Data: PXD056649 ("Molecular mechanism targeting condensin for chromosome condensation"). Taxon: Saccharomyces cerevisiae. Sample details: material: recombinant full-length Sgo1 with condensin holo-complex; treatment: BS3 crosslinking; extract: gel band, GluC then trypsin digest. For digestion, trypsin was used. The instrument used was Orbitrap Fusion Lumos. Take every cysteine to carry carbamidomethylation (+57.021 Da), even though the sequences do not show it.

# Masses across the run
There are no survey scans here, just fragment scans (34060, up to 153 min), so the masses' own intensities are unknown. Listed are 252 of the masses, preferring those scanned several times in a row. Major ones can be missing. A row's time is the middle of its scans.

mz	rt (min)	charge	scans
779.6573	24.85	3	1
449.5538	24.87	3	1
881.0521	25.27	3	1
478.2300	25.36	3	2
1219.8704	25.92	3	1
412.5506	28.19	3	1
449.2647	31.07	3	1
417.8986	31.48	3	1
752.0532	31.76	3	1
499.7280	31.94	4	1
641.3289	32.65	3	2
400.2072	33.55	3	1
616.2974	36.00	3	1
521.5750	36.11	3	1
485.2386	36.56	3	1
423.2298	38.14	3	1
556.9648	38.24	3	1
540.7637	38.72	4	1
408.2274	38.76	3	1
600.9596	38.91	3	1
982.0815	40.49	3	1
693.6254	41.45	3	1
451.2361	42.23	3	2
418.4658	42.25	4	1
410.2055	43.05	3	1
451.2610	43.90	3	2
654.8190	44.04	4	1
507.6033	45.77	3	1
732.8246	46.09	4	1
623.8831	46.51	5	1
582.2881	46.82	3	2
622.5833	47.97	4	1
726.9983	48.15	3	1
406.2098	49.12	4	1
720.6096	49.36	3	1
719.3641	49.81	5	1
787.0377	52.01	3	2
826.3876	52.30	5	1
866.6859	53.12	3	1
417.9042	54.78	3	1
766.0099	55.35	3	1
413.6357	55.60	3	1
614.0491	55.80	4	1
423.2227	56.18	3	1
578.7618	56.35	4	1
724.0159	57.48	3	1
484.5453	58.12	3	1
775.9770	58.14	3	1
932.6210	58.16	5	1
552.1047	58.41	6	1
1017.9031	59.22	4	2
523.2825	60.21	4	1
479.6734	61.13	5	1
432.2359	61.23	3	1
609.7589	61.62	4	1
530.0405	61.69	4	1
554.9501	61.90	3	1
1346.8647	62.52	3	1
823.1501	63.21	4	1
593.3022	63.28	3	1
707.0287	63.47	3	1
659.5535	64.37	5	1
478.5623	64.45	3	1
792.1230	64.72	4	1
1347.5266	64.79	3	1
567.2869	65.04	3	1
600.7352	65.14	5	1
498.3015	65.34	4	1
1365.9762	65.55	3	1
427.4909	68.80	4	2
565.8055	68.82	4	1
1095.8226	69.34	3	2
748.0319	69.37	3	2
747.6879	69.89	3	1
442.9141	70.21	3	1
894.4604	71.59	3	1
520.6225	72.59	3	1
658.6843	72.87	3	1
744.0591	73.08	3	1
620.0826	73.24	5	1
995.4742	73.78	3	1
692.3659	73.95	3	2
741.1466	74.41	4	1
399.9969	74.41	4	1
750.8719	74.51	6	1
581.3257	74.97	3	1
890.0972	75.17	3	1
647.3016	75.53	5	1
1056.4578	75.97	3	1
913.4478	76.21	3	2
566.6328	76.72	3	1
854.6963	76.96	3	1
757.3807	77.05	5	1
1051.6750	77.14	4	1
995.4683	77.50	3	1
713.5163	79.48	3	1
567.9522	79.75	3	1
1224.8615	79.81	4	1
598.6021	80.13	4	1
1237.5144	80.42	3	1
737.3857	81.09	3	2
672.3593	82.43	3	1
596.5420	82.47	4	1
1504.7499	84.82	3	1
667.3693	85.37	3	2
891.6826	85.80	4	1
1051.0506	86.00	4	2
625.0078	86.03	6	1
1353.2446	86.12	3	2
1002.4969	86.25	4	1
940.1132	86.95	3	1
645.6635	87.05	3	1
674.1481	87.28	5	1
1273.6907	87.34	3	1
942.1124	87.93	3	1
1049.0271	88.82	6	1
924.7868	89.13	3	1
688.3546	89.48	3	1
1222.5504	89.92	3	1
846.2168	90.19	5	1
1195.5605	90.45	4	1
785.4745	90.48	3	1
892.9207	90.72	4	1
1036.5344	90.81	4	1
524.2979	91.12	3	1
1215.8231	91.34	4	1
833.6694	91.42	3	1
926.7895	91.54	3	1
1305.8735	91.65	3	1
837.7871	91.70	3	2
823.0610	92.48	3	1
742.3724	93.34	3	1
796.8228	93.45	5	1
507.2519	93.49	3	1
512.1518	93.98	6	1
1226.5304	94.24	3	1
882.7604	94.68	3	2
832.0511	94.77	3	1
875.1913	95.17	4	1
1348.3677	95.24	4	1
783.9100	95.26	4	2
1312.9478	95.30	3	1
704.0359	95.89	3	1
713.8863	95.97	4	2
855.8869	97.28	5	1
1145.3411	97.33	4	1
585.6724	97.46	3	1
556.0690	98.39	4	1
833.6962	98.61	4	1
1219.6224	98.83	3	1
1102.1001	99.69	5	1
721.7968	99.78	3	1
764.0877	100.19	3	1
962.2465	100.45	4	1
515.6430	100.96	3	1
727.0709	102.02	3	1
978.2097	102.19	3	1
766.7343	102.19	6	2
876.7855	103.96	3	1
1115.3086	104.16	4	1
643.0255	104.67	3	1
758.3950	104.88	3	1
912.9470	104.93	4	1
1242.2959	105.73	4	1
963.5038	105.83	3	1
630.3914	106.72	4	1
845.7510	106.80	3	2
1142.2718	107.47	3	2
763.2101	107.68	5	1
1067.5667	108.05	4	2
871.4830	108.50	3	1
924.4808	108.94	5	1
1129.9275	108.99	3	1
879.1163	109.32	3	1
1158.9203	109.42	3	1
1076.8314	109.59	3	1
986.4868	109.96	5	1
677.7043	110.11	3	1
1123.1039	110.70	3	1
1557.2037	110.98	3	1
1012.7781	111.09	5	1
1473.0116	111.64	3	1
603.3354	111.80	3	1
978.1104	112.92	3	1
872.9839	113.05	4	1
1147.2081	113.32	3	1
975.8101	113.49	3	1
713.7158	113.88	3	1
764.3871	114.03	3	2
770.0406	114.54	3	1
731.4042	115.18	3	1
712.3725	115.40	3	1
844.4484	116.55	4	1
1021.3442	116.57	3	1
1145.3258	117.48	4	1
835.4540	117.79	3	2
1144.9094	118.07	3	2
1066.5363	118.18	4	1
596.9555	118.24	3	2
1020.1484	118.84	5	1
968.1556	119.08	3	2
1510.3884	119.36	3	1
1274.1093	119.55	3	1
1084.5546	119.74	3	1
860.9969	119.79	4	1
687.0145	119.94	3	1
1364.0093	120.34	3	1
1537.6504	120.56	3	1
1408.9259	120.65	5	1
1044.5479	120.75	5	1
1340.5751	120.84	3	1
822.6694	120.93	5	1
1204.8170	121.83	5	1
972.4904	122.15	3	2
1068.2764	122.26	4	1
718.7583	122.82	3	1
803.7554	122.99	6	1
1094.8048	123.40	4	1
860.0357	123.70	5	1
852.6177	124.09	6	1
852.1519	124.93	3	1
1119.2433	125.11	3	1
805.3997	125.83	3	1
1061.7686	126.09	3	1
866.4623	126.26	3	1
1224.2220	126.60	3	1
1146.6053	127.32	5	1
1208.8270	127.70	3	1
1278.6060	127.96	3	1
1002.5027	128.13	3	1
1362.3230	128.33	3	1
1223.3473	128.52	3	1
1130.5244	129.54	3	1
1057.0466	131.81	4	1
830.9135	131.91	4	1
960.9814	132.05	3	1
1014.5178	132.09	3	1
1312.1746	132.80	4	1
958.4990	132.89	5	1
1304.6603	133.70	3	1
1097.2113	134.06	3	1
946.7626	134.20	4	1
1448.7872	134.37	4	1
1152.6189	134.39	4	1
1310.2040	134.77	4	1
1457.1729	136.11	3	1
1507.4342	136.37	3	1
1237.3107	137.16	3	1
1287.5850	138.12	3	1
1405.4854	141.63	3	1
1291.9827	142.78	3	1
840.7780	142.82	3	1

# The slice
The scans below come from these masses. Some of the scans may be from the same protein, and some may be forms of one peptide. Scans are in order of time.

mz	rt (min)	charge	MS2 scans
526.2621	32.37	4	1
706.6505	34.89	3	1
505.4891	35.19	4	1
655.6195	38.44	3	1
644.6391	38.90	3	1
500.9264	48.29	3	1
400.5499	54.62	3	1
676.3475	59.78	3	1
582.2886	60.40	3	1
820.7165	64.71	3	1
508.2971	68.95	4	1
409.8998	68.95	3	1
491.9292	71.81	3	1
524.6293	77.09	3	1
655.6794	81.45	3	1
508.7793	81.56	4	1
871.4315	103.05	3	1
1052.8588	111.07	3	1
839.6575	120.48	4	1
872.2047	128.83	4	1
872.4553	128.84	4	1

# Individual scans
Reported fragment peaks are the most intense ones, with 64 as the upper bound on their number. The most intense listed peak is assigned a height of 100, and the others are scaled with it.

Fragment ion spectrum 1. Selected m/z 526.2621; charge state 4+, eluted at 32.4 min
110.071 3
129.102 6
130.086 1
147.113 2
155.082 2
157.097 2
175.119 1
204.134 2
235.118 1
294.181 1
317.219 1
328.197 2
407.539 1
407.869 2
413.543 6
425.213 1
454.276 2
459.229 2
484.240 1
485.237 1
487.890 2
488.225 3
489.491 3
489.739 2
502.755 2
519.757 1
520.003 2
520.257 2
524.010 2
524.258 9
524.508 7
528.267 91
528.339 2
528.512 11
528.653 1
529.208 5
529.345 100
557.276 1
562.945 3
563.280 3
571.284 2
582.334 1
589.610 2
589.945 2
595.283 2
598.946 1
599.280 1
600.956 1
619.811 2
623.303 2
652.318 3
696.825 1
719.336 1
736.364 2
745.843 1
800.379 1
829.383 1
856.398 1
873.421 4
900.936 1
Labelled peaks:
y1 147.113
y2 204.134
y3 317.219
y4 454.276
y5 582.334
y10^2 502.755
y11^2 571.284
y12^2 619.811
y12^3 413.543
y13^3 459.229
y16^3 562.945
y17^2 900.936
y17^3 600.956
y1-H2O 129.102
y1-NH3 130.086
Imm-H 110.071
y16^3 M+1 563.280
Possible peptides:
- VAMNPVDHPHGGGNHQHIGK: good

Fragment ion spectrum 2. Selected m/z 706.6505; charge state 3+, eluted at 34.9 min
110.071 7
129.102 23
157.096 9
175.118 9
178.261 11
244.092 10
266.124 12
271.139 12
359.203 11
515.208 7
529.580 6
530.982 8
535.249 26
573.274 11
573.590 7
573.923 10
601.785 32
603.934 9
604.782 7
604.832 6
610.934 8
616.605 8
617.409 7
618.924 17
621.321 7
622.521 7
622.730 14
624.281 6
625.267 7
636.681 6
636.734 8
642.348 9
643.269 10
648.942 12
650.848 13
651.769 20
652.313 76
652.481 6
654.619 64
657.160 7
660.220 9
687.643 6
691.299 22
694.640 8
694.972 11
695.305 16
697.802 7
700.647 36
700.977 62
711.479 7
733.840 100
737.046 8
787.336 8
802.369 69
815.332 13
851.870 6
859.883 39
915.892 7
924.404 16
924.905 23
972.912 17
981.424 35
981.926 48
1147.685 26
Labelled peaks:
y1 175.118
y3 359.203
y11^2 573.274
y12^2 601.785
y13^2 652.313
y14^2 733.840
y15^2 802.369
y16^2 859.883
y17^2 924.404
y17^3 616.605
y18^2 981.424
y18^3 654.619
y19^3 687.643
b2 157.096
b3 271.139
b5 515.208
b7 815.332
y17-NH3^2 915.892
y18-NH3^2 972.912
a2 129.102
a7 787.336
prec-H2O^3 700.647
prec-NH3^3 700.977
int NE 244.092
Imm-H 110.071
y17^2 M+1 924.905
y18^2 M+1 981.926
Possible peptides:
- GVNEDHYTGGGSSNNNRPSR: firm

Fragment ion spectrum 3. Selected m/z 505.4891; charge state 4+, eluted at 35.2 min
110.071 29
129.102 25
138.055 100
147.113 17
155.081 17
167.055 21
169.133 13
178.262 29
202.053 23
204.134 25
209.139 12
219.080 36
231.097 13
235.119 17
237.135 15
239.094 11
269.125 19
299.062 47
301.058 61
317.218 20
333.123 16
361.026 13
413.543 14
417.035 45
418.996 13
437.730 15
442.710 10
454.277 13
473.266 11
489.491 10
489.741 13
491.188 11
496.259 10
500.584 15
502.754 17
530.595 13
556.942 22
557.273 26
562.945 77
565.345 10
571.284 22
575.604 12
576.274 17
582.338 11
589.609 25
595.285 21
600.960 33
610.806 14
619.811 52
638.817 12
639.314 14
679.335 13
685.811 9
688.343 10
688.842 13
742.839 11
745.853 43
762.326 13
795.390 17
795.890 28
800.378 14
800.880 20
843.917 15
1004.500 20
Against scan 1, the neutral mass is about 83.09 Da lighter. The peaks in common include scan 1's y4, y5, y10^2, y11^2, y12^2, y12^3, y16^3 and y17^3.
Labelled peaks:
y1 147.113
y2 204.134
y3 317.218
y4 454.277
y5 582.338
y10 1004.500
y10^2 502.754
y11^2 571.284
y12^2 619.811
y12^3 413.543
y13^2 688.343
y14^2 745.853
y15^2 795.390
y15^3 530.595
y16^2 843.917
y16^3 562.945
y17^3 600.960
b2 219.080
b3 333.123
y1-H2O 129.102
b2-CH4SO 155.081
b3-CH4SO 269.125
prec-CH4SO^4 489.491
Imm-H 110.071
prec-CH4SO^4 M+1 489.741
y13^2 M+1 688.842
y15^2 M+1 795.890
Possible peptides:
- AM(ox)NPVDHPHGGGNHQHIGK: firm

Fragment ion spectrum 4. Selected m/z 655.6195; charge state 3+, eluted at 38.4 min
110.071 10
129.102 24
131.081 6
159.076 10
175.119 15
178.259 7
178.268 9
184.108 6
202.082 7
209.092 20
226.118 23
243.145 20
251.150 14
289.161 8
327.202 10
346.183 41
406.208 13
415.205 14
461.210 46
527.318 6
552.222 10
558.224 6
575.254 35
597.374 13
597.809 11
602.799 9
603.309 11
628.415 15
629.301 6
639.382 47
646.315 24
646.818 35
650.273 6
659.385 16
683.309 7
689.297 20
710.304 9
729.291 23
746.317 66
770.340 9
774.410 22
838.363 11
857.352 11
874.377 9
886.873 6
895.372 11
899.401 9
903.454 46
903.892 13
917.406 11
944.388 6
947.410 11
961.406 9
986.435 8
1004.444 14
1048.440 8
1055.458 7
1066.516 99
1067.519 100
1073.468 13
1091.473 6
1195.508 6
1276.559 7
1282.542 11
Labelled peaks:
y1 175.119
y3 289.161
y4 346.183
y5 461.210
y6 575.254
y7 689.297
y8 746.317
y9 874.377
y10 961.406
y11 1048.440
y12 1195.508
y13 1282.542
y14^2 710.304
y18^2 903.892
y19^2 947.410
b2 159.076
b7 683.309
b8 770.340
b9 917.406
b10 1004.444
b11 1091.473
b13 1276.559
y6-NH3 558.224
y8-NH3 729.291
y9-NH3 857.352
y10-NH3 944.388
y17-NH3^2 838.363
y18-NH3^2 895.372
b9-H2O 899.401
b10-H2O 986.435
b11-H2O 1073.468
b19-H2O^2 886.873
a2 131.081
int SN 202.082
Imm-H 110.071
Possible peptides:
- ASNSSVHSFSSQGNNN(deam)GGGR: firm

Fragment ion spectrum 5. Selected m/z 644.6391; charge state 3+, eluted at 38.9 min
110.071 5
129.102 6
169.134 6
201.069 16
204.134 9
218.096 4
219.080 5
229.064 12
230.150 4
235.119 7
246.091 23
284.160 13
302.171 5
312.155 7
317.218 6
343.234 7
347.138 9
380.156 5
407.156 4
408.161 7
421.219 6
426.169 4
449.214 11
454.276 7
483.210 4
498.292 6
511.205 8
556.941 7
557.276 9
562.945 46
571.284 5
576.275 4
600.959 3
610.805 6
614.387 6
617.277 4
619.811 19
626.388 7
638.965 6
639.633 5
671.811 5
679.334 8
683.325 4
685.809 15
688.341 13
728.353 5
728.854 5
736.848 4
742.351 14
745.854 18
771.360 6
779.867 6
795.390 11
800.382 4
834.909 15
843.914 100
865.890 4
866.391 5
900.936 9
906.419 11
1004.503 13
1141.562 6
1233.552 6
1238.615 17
Compared with scan 1, the neutral mass is about 170.12 Da lighter. Shared peaks include that scan's y2, y3, y4, y11^2, y12^2, y16^3, y17^2 and y17^3.
Labelled peaks:
y2 204.134
y3 317.218
y4 454.276
y10 1004.503
y11 1141.562
y11^2 571.284
y12 1238.615
y12^2 619.811
y13^2 688.341
y14^2 745.854
y15^2 795.390
y16^2 843.914
y16^3 562.945
y17^2 900.936
y17^3 600.959
b2 246.091
y1-H2O 129.102
y14-H2O^2 736.848
y16-H2O^2 834.909
b2-NH3 229.064
a2 218.096
prec-NH3^3 638.965
int HP 235.119
int PVD 312.155
int PVDH 449.214
int PVDHPH 683.325
Imm-H 110.071
Possible peptides:
- MNPVDHPHGGGNHQHIGK: firm

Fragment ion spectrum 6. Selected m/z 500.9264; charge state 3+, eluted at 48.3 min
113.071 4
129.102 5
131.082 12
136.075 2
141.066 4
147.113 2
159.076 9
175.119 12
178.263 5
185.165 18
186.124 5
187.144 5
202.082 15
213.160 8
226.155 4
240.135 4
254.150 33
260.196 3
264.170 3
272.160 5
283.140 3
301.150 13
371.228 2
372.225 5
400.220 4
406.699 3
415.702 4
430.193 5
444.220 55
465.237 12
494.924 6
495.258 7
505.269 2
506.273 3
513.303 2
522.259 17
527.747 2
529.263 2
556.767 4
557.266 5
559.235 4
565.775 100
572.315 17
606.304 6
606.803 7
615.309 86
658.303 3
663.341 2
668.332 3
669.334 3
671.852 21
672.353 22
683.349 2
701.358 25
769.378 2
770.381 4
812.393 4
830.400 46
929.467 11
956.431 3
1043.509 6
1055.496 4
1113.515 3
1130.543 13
Labelled peaks:
y1 175.119
y4 444.220
y6 701.358
y7 830.400
y7^2 415.702
y8^2 465.237
y9 1043.509
y9^2 522.259
y10 1130.543
y10^2 565.775
y11^2 615.309
y12^2 671.852
b2 159.076
b3 272.160
b4 371.228
y6-H2O 683.349
y7-H2O 812.393
y7-H2O^2 406.699
y10-NH3 1113.515
y10-H2O^2 556.767
y10-NH3^2 557.266
y11-H2O^2 606.304
y12-NH3^2 663.341
b2-H2O 141.066
b3-H2O 254.150
a2 131.082
prec-H2O^3 494.924
int IV-CO 185.165
int SN 202.082
int IV 213.160
int KP 226.155
int VSN-H2O 283.140
int VSN 301.150
int VSNV 400.220
int SNVE 430.193
prec-H2O^3 M+1 495.258
y11-H2O^2 M+1 606.803
y12^2 M+1 672.353
Possible peptides:
- GTIVSNVEEKPGDR: firm

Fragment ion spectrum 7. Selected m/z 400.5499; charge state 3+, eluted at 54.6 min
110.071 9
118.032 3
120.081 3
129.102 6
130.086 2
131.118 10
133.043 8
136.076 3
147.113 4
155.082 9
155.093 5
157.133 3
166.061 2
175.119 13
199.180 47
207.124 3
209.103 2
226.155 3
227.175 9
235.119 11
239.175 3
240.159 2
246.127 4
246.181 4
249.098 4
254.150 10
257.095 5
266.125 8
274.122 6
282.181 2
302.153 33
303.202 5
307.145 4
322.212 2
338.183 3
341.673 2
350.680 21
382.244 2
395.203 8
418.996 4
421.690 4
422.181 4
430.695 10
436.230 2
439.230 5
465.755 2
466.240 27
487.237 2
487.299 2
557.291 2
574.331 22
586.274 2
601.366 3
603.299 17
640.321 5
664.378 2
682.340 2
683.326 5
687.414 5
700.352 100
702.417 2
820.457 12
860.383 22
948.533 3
Labelled peaks:
y1 175.119
y2 338.183
y3 395.203
y4 466.240
y5 603.299
y5^2 302.153
y6 700.352
y6^2 350.680
y7 860.383
y7^2 430.695
y8^2 487.237
b2 227.175
y5-NH3 586.274
y6-NH3 683.326
y7-NH3^2 422.181
a2 199.180
int PH-CO 207.124
int HA 209.103
int PH 235.119
int IC-CO 246.127
int HAG 266.125
int IC 274.122
Imm-H 110.071
Imm-C(cam) 133.043
Imm-Y 136.076
Possible peptides:
- IIICPHAGYR: firm

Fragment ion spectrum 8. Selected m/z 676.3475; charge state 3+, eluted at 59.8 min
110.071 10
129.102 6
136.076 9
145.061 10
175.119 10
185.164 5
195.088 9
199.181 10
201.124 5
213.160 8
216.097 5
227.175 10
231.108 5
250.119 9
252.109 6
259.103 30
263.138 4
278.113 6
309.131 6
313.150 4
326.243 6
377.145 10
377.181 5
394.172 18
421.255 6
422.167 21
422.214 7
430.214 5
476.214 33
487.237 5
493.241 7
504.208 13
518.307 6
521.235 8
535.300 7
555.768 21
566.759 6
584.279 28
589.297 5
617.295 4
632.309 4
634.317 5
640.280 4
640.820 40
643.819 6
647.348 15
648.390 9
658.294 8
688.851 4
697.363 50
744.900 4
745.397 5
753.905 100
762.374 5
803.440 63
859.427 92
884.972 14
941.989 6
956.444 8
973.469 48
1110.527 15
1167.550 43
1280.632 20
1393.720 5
Labelled peaks:
y1 175.119
y4 518.307
y5 647.348
y6 762.374
y7 859.427
y7^2 430.214
y8 973.469
y8^2 487.237
y9 1110.527
y9^2 555.768
y10 1167.550
y10^2 584.279
y11 1280.632
y11^2 640.820
y12 1393.720
y12^2 697.363
y13^2 753.905
y14^2 803.440
y15^2 884.972
y16^2 941.989
b2 145.061
b3 259.103
b4 422.167
b5 521.235
b6 634.317
y8-NH3 956.444
y11-NH3^2 632.309
y12-NH3^2 688.851
y13-H2O^2 744.900
y13-NH3^2 745.397
b5-NH3 504.208
b6-NH3 617.295
a3 231.108
a4 394.172
a5 493.241
int VI-CO 185.164
int GH 195.088
int II-CO 199.181
int VI 213.160
int II 227.175
int NY-CO 250.119
int HN 252.109
int YV 263.138
int NY 278.113
int GHN 309.131
int VII 326.243
int NYV 377.181
int IIGH 421.255
int IGHN 422.214
Imm-H 110.071
Imm-Y 136.076
Possible peptides:
- SGNYVIIIGHNPDENKTR: firm

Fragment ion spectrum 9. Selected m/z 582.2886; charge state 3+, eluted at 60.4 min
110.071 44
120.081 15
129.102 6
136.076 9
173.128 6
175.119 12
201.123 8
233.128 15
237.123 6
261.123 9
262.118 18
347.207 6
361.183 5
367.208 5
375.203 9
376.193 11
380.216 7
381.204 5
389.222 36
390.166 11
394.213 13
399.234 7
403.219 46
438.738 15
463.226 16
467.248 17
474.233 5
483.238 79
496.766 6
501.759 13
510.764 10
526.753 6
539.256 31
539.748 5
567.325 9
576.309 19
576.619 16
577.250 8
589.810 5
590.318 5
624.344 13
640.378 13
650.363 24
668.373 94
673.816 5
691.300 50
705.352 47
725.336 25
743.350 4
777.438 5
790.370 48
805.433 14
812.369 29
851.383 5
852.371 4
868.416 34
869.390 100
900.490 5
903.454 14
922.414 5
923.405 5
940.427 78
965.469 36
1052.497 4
Labelled peaks:
y1 175.119
y3 376.193
y4 539.256
y5 725.336
y6 812.369
y7 869.390
y8 940.427
y12^2 673.816
b3 399.234
b5 567.325
b6 668.373
b7 805.433
b7^2 403.219
b8^2 438.738
b9^2 467.248
b10^2 510.764
y7-H2O 851.383
y7-NH3 852.371
y8-H2O 922.414
y8-NH3 923.405
y13-NH3^2 743.350
b6-H2O 650.363
b7-H2O^2 394.213
b10-H2O^2 501.759
a6 640.378
a7 777.438
Imm-H 110.071
Imm-Y 136.076
Possible peptides:
- (ac)-SIRPATHAGSWYSNR: firm

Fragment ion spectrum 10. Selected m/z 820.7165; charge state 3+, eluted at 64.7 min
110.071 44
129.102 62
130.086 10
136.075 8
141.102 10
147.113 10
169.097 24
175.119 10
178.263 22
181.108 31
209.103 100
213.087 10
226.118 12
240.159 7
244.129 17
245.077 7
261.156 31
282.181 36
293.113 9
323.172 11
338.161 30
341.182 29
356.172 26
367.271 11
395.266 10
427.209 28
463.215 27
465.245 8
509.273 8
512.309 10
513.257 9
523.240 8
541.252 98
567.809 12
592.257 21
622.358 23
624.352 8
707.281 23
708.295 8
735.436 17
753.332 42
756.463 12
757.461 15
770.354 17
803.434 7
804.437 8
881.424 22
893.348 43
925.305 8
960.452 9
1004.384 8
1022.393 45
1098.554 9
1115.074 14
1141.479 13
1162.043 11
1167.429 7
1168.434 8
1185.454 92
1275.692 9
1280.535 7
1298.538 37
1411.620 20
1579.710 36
Labelled peaks:
y1 147.113
y2 261.156
y4 463.215
y5 592.257
y6 707.281
y8 893.348
y9 1022.393
y10 1185.454
y11 1298.538
y12 1411.620
y14 1579.710
y17^2 960.452
y21^2 1162.043
b2 209.103
b3 356.172
b4 427.209
b5 541.252
b7 753.332
b8 881.424
b12 1275.692
y1-H2O 129.102
y1-NH3 130.086
y2-NH3 244.129
y9-H2O 1004.384
y10-NH3 1168.434
y11-H2O 1280.535
b3-H2O 338.161
b5-H2O 523.240
a2 181.108
a5 513.257
int PA-CO 141.102
int PA 169.097
int PD 213.087
int DE 245.077
int PAL 282.181
int YE 293.113
int PDK 341.182
int PALI 395.266
int PDKPA 509.273
int PDKPAL 622.358
Imm-H 110.071
Imm-Y 136.075
Possible peptides:
- HAFANPDKPALIYEADDESDNK: firm

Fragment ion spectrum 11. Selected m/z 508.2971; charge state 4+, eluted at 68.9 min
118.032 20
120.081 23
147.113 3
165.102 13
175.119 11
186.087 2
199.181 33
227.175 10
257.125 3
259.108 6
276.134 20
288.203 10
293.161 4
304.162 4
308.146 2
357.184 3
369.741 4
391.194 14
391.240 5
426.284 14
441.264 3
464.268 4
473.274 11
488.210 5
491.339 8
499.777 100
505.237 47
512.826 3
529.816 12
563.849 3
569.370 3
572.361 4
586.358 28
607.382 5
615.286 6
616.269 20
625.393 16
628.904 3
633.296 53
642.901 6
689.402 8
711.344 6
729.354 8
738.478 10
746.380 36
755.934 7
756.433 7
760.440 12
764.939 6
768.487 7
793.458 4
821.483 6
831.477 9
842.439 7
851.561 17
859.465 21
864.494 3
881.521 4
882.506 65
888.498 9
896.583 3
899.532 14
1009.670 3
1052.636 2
Labelled peaks: no assignments
Possible peptides: not identified

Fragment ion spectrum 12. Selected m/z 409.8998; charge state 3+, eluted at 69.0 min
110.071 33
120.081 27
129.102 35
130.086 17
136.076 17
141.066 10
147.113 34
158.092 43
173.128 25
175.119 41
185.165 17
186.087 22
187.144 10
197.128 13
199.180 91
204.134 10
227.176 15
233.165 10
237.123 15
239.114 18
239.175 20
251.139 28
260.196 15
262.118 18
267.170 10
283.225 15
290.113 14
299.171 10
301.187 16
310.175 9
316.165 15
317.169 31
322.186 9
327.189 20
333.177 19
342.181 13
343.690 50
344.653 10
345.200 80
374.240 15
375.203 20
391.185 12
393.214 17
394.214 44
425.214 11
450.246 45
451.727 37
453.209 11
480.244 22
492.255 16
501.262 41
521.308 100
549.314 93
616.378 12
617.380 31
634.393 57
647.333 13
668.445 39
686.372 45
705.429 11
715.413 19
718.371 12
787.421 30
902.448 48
Labelled peaks:
y1 175.119
y2 322.186
y3 450.246
y4 549.314
y5 686.372
y5^2 343.690
y6 787.421
y6^2 394.214
y7 902.448
y7^2 451.727
y8^2 501.262
b2 227.176
y1-NH3 158.092
y8-H2O^2 492.255
a2 199.180
int TH 239.114
int VQF 375.203
int VDTH 453.209
Imm-H 110.071
Imm-F 120.081
Possible peptides:
- LIVDTHVQFR: firm

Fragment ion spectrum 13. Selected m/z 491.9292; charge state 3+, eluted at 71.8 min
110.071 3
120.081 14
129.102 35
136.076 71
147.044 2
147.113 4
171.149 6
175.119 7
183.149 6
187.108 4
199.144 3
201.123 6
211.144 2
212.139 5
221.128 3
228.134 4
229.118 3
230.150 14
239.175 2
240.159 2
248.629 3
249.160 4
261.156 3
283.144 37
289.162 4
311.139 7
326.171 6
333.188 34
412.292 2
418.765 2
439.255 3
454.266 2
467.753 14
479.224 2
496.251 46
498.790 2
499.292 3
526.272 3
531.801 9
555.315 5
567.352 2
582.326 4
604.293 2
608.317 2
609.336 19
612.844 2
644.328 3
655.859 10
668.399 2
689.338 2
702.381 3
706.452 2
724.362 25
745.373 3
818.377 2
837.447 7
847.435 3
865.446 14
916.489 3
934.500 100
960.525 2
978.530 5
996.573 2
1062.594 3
Labelled peaks:
y1 175.119
y3 333.188
y4 496.251
y4^2 248.629
y5 609.336
y6 724.362
y7 837.447
y8 934.500
y8^2 467.753
y9 1062.594
y9^2 531.801
y10^2 582.326
y11^2 655.859
b2 311.139
b7 865.446
b8 978.530
y4-NH3 479.224
y8-H2O 916.489
b7-H2O 847.435
b8-H2O 960.525
a2 283.144
int PI-CO 183.149
int ID-CO 201.123
int PI 211.144
int TK-H2O 212.139
int ID 229.118
int TK 230.150
int PID 326.171
int PIDL 439.255
int KPID 454.266
Imm-F 120.081
Imm-Y 136.076
Possible peptides:
- YFTKPIDLYGTR: firm

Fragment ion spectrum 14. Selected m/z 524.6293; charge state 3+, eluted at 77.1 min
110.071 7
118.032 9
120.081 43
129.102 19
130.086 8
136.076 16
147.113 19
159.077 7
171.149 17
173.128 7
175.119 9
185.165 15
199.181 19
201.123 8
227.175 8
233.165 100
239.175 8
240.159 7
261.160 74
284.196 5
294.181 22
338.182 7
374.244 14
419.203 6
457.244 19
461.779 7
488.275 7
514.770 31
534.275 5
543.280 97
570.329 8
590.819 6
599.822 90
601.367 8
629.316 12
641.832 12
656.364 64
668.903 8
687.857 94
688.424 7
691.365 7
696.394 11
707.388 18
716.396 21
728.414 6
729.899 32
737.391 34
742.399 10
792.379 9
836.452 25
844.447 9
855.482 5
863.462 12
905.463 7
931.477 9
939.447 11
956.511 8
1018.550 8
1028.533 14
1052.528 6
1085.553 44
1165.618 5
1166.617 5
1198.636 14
Labelled peaks:
y1 147.113
y2 294.181
y3 457.244
y4 570.329
y5 707.388
y6 844.447
y7 931.477
y8 1028.533
y8^2 514.770
y9 1085.553
y9^2 543.280
y10 1198.636
y10^2 599.822
y11^2 656.364
y12^2 729.899
b2 261.160
b3 374.244
y1-H2O 129.102
y1-NH3 130.086
y9-H2O^2 534.275
y10-H2O^2 590.819
a2 233.165
int IL-CO 199.181
int IL 227.175
int ILG 284.196
Imm-H 110.071
Imm-F 120.081
Imm-Y 136.076
Possible peptides:
- IFILGPSHHIYFK: firm

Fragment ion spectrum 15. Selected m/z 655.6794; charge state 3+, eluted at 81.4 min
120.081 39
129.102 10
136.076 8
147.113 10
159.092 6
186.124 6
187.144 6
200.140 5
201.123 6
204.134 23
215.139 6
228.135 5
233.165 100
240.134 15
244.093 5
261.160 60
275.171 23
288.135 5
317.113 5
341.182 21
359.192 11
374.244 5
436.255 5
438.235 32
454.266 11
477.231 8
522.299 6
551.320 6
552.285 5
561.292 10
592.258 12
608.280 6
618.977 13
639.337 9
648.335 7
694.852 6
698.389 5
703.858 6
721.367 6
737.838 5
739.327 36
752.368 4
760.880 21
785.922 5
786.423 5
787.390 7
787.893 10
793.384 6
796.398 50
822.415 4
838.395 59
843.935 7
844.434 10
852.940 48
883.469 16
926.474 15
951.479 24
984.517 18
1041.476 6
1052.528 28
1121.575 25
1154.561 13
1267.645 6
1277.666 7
Labelled peaks:
y1 147.113
y2 204.134
y3 275.171
y4 438.235
y5 551.320
y6 698.389
y8 883.469
y9 984.517
y10 1121.575
y10^2 561.292
y12 1277.666
y12^2 639.337
y13^2 703.858
y14^2 760.880
y15^2 796.398
y16^2 852.940
y17^2 926.474
b2 261.160
b3 374.244
b12 1267.645
y1-H2O 129.102
y2-H2O 186.124
y6-NH3^2 341.182
y10-H2O^2 552.285
y13-H2O^2 694.852
y14-NH3^2 752.368
y15-H2O^2 787.390
y16-H2O^2 843.935
y16-NH3^2 844.434
a2 233.165
int NE 244.093
Imm-F 120.081
Imm-Y 136.076
y15-H2O^2 M+1 787.893
Possible peptides:
- IFIANEGVHTGQFIYAGK: firm

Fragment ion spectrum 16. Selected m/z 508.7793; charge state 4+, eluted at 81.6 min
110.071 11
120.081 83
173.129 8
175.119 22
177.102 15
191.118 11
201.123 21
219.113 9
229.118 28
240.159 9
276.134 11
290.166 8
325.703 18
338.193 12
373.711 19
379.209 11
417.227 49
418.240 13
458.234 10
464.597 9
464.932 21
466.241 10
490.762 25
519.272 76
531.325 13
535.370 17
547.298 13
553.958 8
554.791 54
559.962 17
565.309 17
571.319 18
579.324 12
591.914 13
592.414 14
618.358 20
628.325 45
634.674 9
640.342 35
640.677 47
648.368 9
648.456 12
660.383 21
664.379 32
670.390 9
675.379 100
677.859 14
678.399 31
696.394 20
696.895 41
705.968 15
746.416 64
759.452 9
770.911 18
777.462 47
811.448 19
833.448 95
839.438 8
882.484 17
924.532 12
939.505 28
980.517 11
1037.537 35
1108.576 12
Labelled peaks:
y1 175.119
y3 418.240
y4 531.325
y5 618.358
y6 675.379
y6^2 338.193
y7 746.416
y7^2 373.711
y8 833.448
y8^2 417.227
y9 980.517
y9^2 490.762
y10 1037.537
y10^2 519.272
y11 1108.576
y11^2 554.791
y12^2 628.325
y13^2 677.859
y15^2 770.911
y16^2 839.438
y16^3 559.962
y19^3 640.342
b6 579.324
b6^2 290.166
b7 678.399
b8 777.462
b9 924.532
b7-H2O 660.383
b8-H2O 759.452
int SL-CO 173.129
int FA-CO 191.118
int SL 201.123
int FA 219.113
int FAG 276.134
int GAIH 379.209
Imm-H 110.071
Imm-F 120.081
y19^3 M+1 640.677
Possible peptides:
- IGAIHSVVFAGFSAGSLKDR: firm

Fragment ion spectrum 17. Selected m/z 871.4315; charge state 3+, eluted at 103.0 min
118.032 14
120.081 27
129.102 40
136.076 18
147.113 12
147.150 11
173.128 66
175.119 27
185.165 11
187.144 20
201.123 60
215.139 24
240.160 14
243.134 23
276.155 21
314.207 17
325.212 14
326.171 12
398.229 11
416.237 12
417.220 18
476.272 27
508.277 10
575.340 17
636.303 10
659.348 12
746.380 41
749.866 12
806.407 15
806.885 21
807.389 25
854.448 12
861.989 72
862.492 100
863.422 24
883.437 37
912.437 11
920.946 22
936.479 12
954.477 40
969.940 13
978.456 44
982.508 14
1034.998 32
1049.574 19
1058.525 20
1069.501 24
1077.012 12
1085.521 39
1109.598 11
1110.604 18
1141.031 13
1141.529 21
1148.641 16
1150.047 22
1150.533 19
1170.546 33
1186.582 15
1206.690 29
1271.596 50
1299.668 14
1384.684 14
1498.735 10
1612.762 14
Labelled peaks:
y1 175.119
y3 417.220
y5 659.348
y6 746.380
y7 883.437
y8 954.477
y9 1069.501
y10 1170.546
y11 1271.596
y11^2 636.303
y12 1384.684
y13 1498.735
y13^2 749.866
y14 1612.762
y14^2 806.885
y15^2 863.422
y16^2 920.946
y17^2 978.456
y18^2 1034.998
y19^2 1085.521
y20^2 1150.047
b2 201.123
b3 314.207
y16-NH3^2 912.437
y17-NH3^2 969.940
y19-NH3^2 1077.012
y20-H2O^2 1141.031
y20-NH3^2 1141.529
b9-H2O 982.508
a2 173.128
int TL-CO 187.144
int TL 215.139
int IE 243.134
y14^2 M+1 807.389
Possible peptides:
- SIIETLDDLNNLTTDAHSEINQR: firm

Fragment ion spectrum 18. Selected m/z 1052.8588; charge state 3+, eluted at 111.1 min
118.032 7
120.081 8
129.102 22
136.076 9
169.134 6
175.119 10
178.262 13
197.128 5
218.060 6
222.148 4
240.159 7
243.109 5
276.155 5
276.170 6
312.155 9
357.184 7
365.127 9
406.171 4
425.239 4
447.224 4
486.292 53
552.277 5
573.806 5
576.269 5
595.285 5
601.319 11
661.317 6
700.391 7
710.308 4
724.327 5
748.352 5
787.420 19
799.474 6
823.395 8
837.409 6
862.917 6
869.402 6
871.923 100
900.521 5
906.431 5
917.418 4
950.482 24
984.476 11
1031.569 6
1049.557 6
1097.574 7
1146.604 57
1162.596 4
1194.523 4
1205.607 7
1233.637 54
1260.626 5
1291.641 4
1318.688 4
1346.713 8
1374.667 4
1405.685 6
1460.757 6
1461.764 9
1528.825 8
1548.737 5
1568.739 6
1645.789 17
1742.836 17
Labelled peaks:
y2 276.155
y4 486.292
y5 601.319
y6 700.391
y7 787.420
y8 950.482
y9 1049.557
y10 1146.604
y10^2 573.806
y11 1233.637
y12 1346.713
y13 1460.757
b7 799.474
b8 900.521
b9 1031.569
b10 1162.596
b11 1291.641
b12 1405.685
b13 1568.739
y1-H2O 129.102
int PV-CO 169.134
int PV 197.128
int QN 243.109
int FK 276.170
int PVD 312.155
int NYQ 406.171
int PVDI 425.239
int SPVY 447.224
int PVYSVD 661.317
Imm-F 120.081
Imm-Y 136.076
y13 M+1 1461.764
Possible peptides:
- VFKPVDITMMENYQNISPVYSVDPLEK: firm

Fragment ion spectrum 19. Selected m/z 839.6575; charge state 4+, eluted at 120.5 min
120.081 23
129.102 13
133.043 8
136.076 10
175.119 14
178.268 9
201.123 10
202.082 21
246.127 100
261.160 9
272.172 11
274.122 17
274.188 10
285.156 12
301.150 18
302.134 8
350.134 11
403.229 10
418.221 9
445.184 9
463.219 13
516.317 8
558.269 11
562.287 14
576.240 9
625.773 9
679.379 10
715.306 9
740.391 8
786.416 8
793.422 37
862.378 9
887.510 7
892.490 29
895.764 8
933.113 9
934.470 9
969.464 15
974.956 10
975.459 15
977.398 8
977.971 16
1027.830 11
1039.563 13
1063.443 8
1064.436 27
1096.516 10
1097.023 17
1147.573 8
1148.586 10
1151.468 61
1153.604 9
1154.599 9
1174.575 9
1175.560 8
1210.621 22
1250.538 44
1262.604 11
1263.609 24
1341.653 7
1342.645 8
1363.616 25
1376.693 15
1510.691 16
Labelled peaks:
y1 175.119
y3 418.221
y5 715.306
y6 862.378
y7 977.398
y8 1064.436
y9 1151.468
y9^2 576.240
y10 1250.538
y10^2 625.773
y11 1363.616
y12 1510.691
y16^2 974.956
y18^2 1096.516
y22^2 1342.645
y23^3 933.113
y26^3 1027.830
b2 274.122
b4 445.184
b5 558.269
a1 133.043
a2 246.127
int LS 201.123
int LF 261.160
int IGN 285.156
int SDF 350.134
Imm-F 120.081
Imm-Y 136.076
y16^2 M+1 975.459
y18^2 M+1 1097.023
Possible peptides:
- CIGNILSEYIKDPNNLFIVSSDFCHWGR at M+1: firm

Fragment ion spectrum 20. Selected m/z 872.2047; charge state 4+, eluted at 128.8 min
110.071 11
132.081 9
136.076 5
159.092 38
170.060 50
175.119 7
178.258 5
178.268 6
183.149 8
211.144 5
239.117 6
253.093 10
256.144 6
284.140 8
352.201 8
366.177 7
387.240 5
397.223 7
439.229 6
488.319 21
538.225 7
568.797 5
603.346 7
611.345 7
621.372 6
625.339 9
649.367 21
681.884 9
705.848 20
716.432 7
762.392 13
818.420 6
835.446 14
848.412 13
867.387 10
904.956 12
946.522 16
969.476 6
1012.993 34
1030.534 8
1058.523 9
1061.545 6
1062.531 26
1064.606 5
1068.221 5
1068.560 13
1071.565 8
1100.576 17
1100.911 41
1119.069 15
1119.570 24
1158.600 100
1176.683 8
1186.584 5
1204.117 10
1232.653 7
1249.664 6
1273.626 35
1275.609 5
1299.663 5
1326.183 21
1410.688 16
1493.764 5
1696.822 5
Labelled peaks:
y1 175.119
y4 488.319
y5 603.346
y6 716.432
y8 946.522
y9 1061.545
y10 1158.600
y11 1273.626
y12 1410.688
y12^2 705.848
y13^2 762.392
y15^2 848.412
y16^2 904.956
y17^2 969.476
y18^2 1012.993
y19^2 1062.531
y20^2 1119.069
y22^2 1204.117
y24^2 1326.183
y28^3 1030.534
y29^3 1068.221
y30^3 1100.576
b2 284.140
b3 397.223
b7 835.446
b10^2 568.797
b11 1249.664
b11^2 625.339
b12^2 681.884
a2 256.144
int PI-CO 183.149
int PI 211.144
int HD 253.093
int DIH 366.177
int TSLH 439.229
int PITSLH 649.367
Imm-H 110.071
Imm-W 159.092
y29^3 M+1 1068.560
y30^3 M+1 1100.911
y20^2 M+1 1119.570
Possible peptides:
- WPITSLHPFGILVSELGDIHDPDTEIDSILR: firm

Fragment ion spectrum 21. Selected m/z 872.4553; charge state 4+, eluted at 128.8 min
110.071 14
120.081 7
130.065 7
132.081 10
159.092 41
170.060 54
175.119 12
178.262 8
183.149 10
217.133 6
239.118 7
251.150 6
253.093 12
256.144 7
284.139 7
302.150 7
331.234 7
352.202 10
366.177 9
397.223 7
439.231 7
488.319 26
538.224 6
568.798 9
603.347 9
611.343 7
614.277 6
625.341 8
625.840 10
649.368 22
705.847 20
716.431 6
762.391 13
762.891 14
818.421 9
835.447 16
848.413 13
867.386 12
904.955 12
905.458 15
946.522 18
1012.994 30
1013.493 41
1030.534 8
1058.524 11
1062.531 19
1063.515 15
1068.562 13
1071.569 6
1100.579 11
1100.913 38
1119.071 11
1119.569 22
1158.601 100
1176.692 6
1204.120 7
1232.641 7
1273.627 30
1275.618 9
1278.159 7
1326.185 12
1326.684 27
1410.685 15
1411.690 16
Labelled peaks:
y1 175.119
y4 488.319
y5 603.347
y6 716.431
y8 946.522
y10 1158.601
y11 1273.627
y12 1410.685
y12^2 705.847
y13^2 762.391
y15^2 848.413
y16^2 904.955
y18^2 1012.994
y19^2 1062.531
y20^2 1119.071
y22^2 1204.120
y24^2 1326.185
y28^3 1030.534
y30^3 1100.579
b2 284.139
b3 397.223
b7 835.447
b10^2 568.798
b11^2 625.341
a2 256.144
int LH 251.150
int HD 253.093
int PFG 302.150
int DIH 366.177
int TSLH 439.231
int PITSLH 649.368
Imm-H 110.071
Imm-F 120.081
Imm-W 159.092
b11^2 M+1 625.840
y13^2 M+1 762.891
y16^2 M+1 905.458
y18^2 M+1 1013.493
y30^3 M+1 1100.913
y20^2 M+1 1119.569
y24^2 M+1 1326.684
y12 M+1 1411.690
Possible peptides:
- WPITSLHPFGILVSELGDIHDPDTEIDSILR at M+1: firm

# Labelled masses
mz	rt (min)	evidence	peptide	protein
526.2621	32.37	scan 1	VAMNPVDHPHGGGNHQHIGK	RPL2B
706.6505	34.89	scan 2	GVNEDHYTGGGSSNNNRPSR	YML119W
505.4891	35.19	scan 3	AM(ox)NPVDHPHGGGNHQHIGK	RPL2B
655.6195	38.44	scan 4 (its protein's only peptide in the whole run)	ASNSSVHSFSSQGNNN(deam)GGGR	SSD1 (rests on one peptide)
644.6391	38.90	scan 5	MNPVDHPHGGGNHQHIGK	RPL2B
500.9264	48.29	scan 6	GTIVSNVEEKPGDR	RPL2B
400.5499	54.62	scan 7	IIICPHAGYR	MHO1
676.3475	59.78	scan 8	SGNYVIIIGHNPDENKTR	RPL2B
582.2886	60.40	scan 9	(ac)-SIRPATHAGSWYSNR	MHO1
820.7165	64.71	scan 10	HAFANPDKPALIYEADDESDNK	ACS2
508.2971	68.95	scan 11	unknown	-
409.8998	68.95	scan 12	LIVDTHVQFR	PRP8
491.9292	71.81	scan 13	YFTKPIDLYGTR	YML119W
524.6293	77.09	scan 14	IFILGPSHHIYFK	MHO1
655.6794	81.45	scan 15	IFIANEGVHTGQFIYAGK	RPL2B
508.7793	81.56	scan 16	IGAIHSVVFAGFSAGSLKDR	ACS2
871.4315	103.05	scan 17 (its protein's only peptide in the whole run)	SIIETLDDLNNLTTDAHSEINQR	SLI15 (rests on one peptide)
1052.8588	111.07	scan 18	VFKPVDITMMENYQNISPVYSVDPLEK	PRP8
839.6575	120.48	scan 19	CIGNILSEYIKDPNNLFIVSSDFCHWGR at M+1	MHO1
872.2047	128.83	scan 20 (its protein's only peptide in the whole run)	WPITSLHPFGILVSELGDIHDPDTEIDSILR	SSD1 (rests on one peptide)
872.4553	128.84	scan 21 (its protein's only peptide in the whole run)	WPITSLHPFGILVSELGDIHDPDTEIDSILR at M+1	SSD1 (rests on one peptide)

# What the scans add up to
- Scans 1, 3, 5, 6, 8 and 15: 6 peptides of Large ribosomal subunit protein uL2B (RPL2B, P0CX46). These scans cover residues 75-92, 110-123, 130-147 and 202-221 of its 254 residues.
- Scans 2 and 13: 2 peptides of Uncharacterized protein YML119W (YML119W, Q03208). These scans cover residues 79-98 and 153-164 of its 357 residues.
- Scans 4, 20 and 21: 2 peptides of Protein SSD1 (SSD1, P24276). These scans cover residues 318-337 and 624-654 of its 1250 residues.
- Scans 7, 9, 14 and 19: 4 peptides of MEMO1 family protein MHO1 (MHO1, P47085). These scans cover residues 2-16, 42-51, 73-85 and 178-205 of its 338 residues.
- Scans 10 and 16: 2 peptides of Acetyl-coenzyme A synthetase 2 (ACS2, P52910). These scans cover residues 100-121 and 170-189 of its 683 residues.
- Scans 12 and 18: 2 peptides of Pre-mRNA-splicing factor 8 (PRP8, P33334). These scans cover residues 631-640 and 963-989 of its 2413 residues.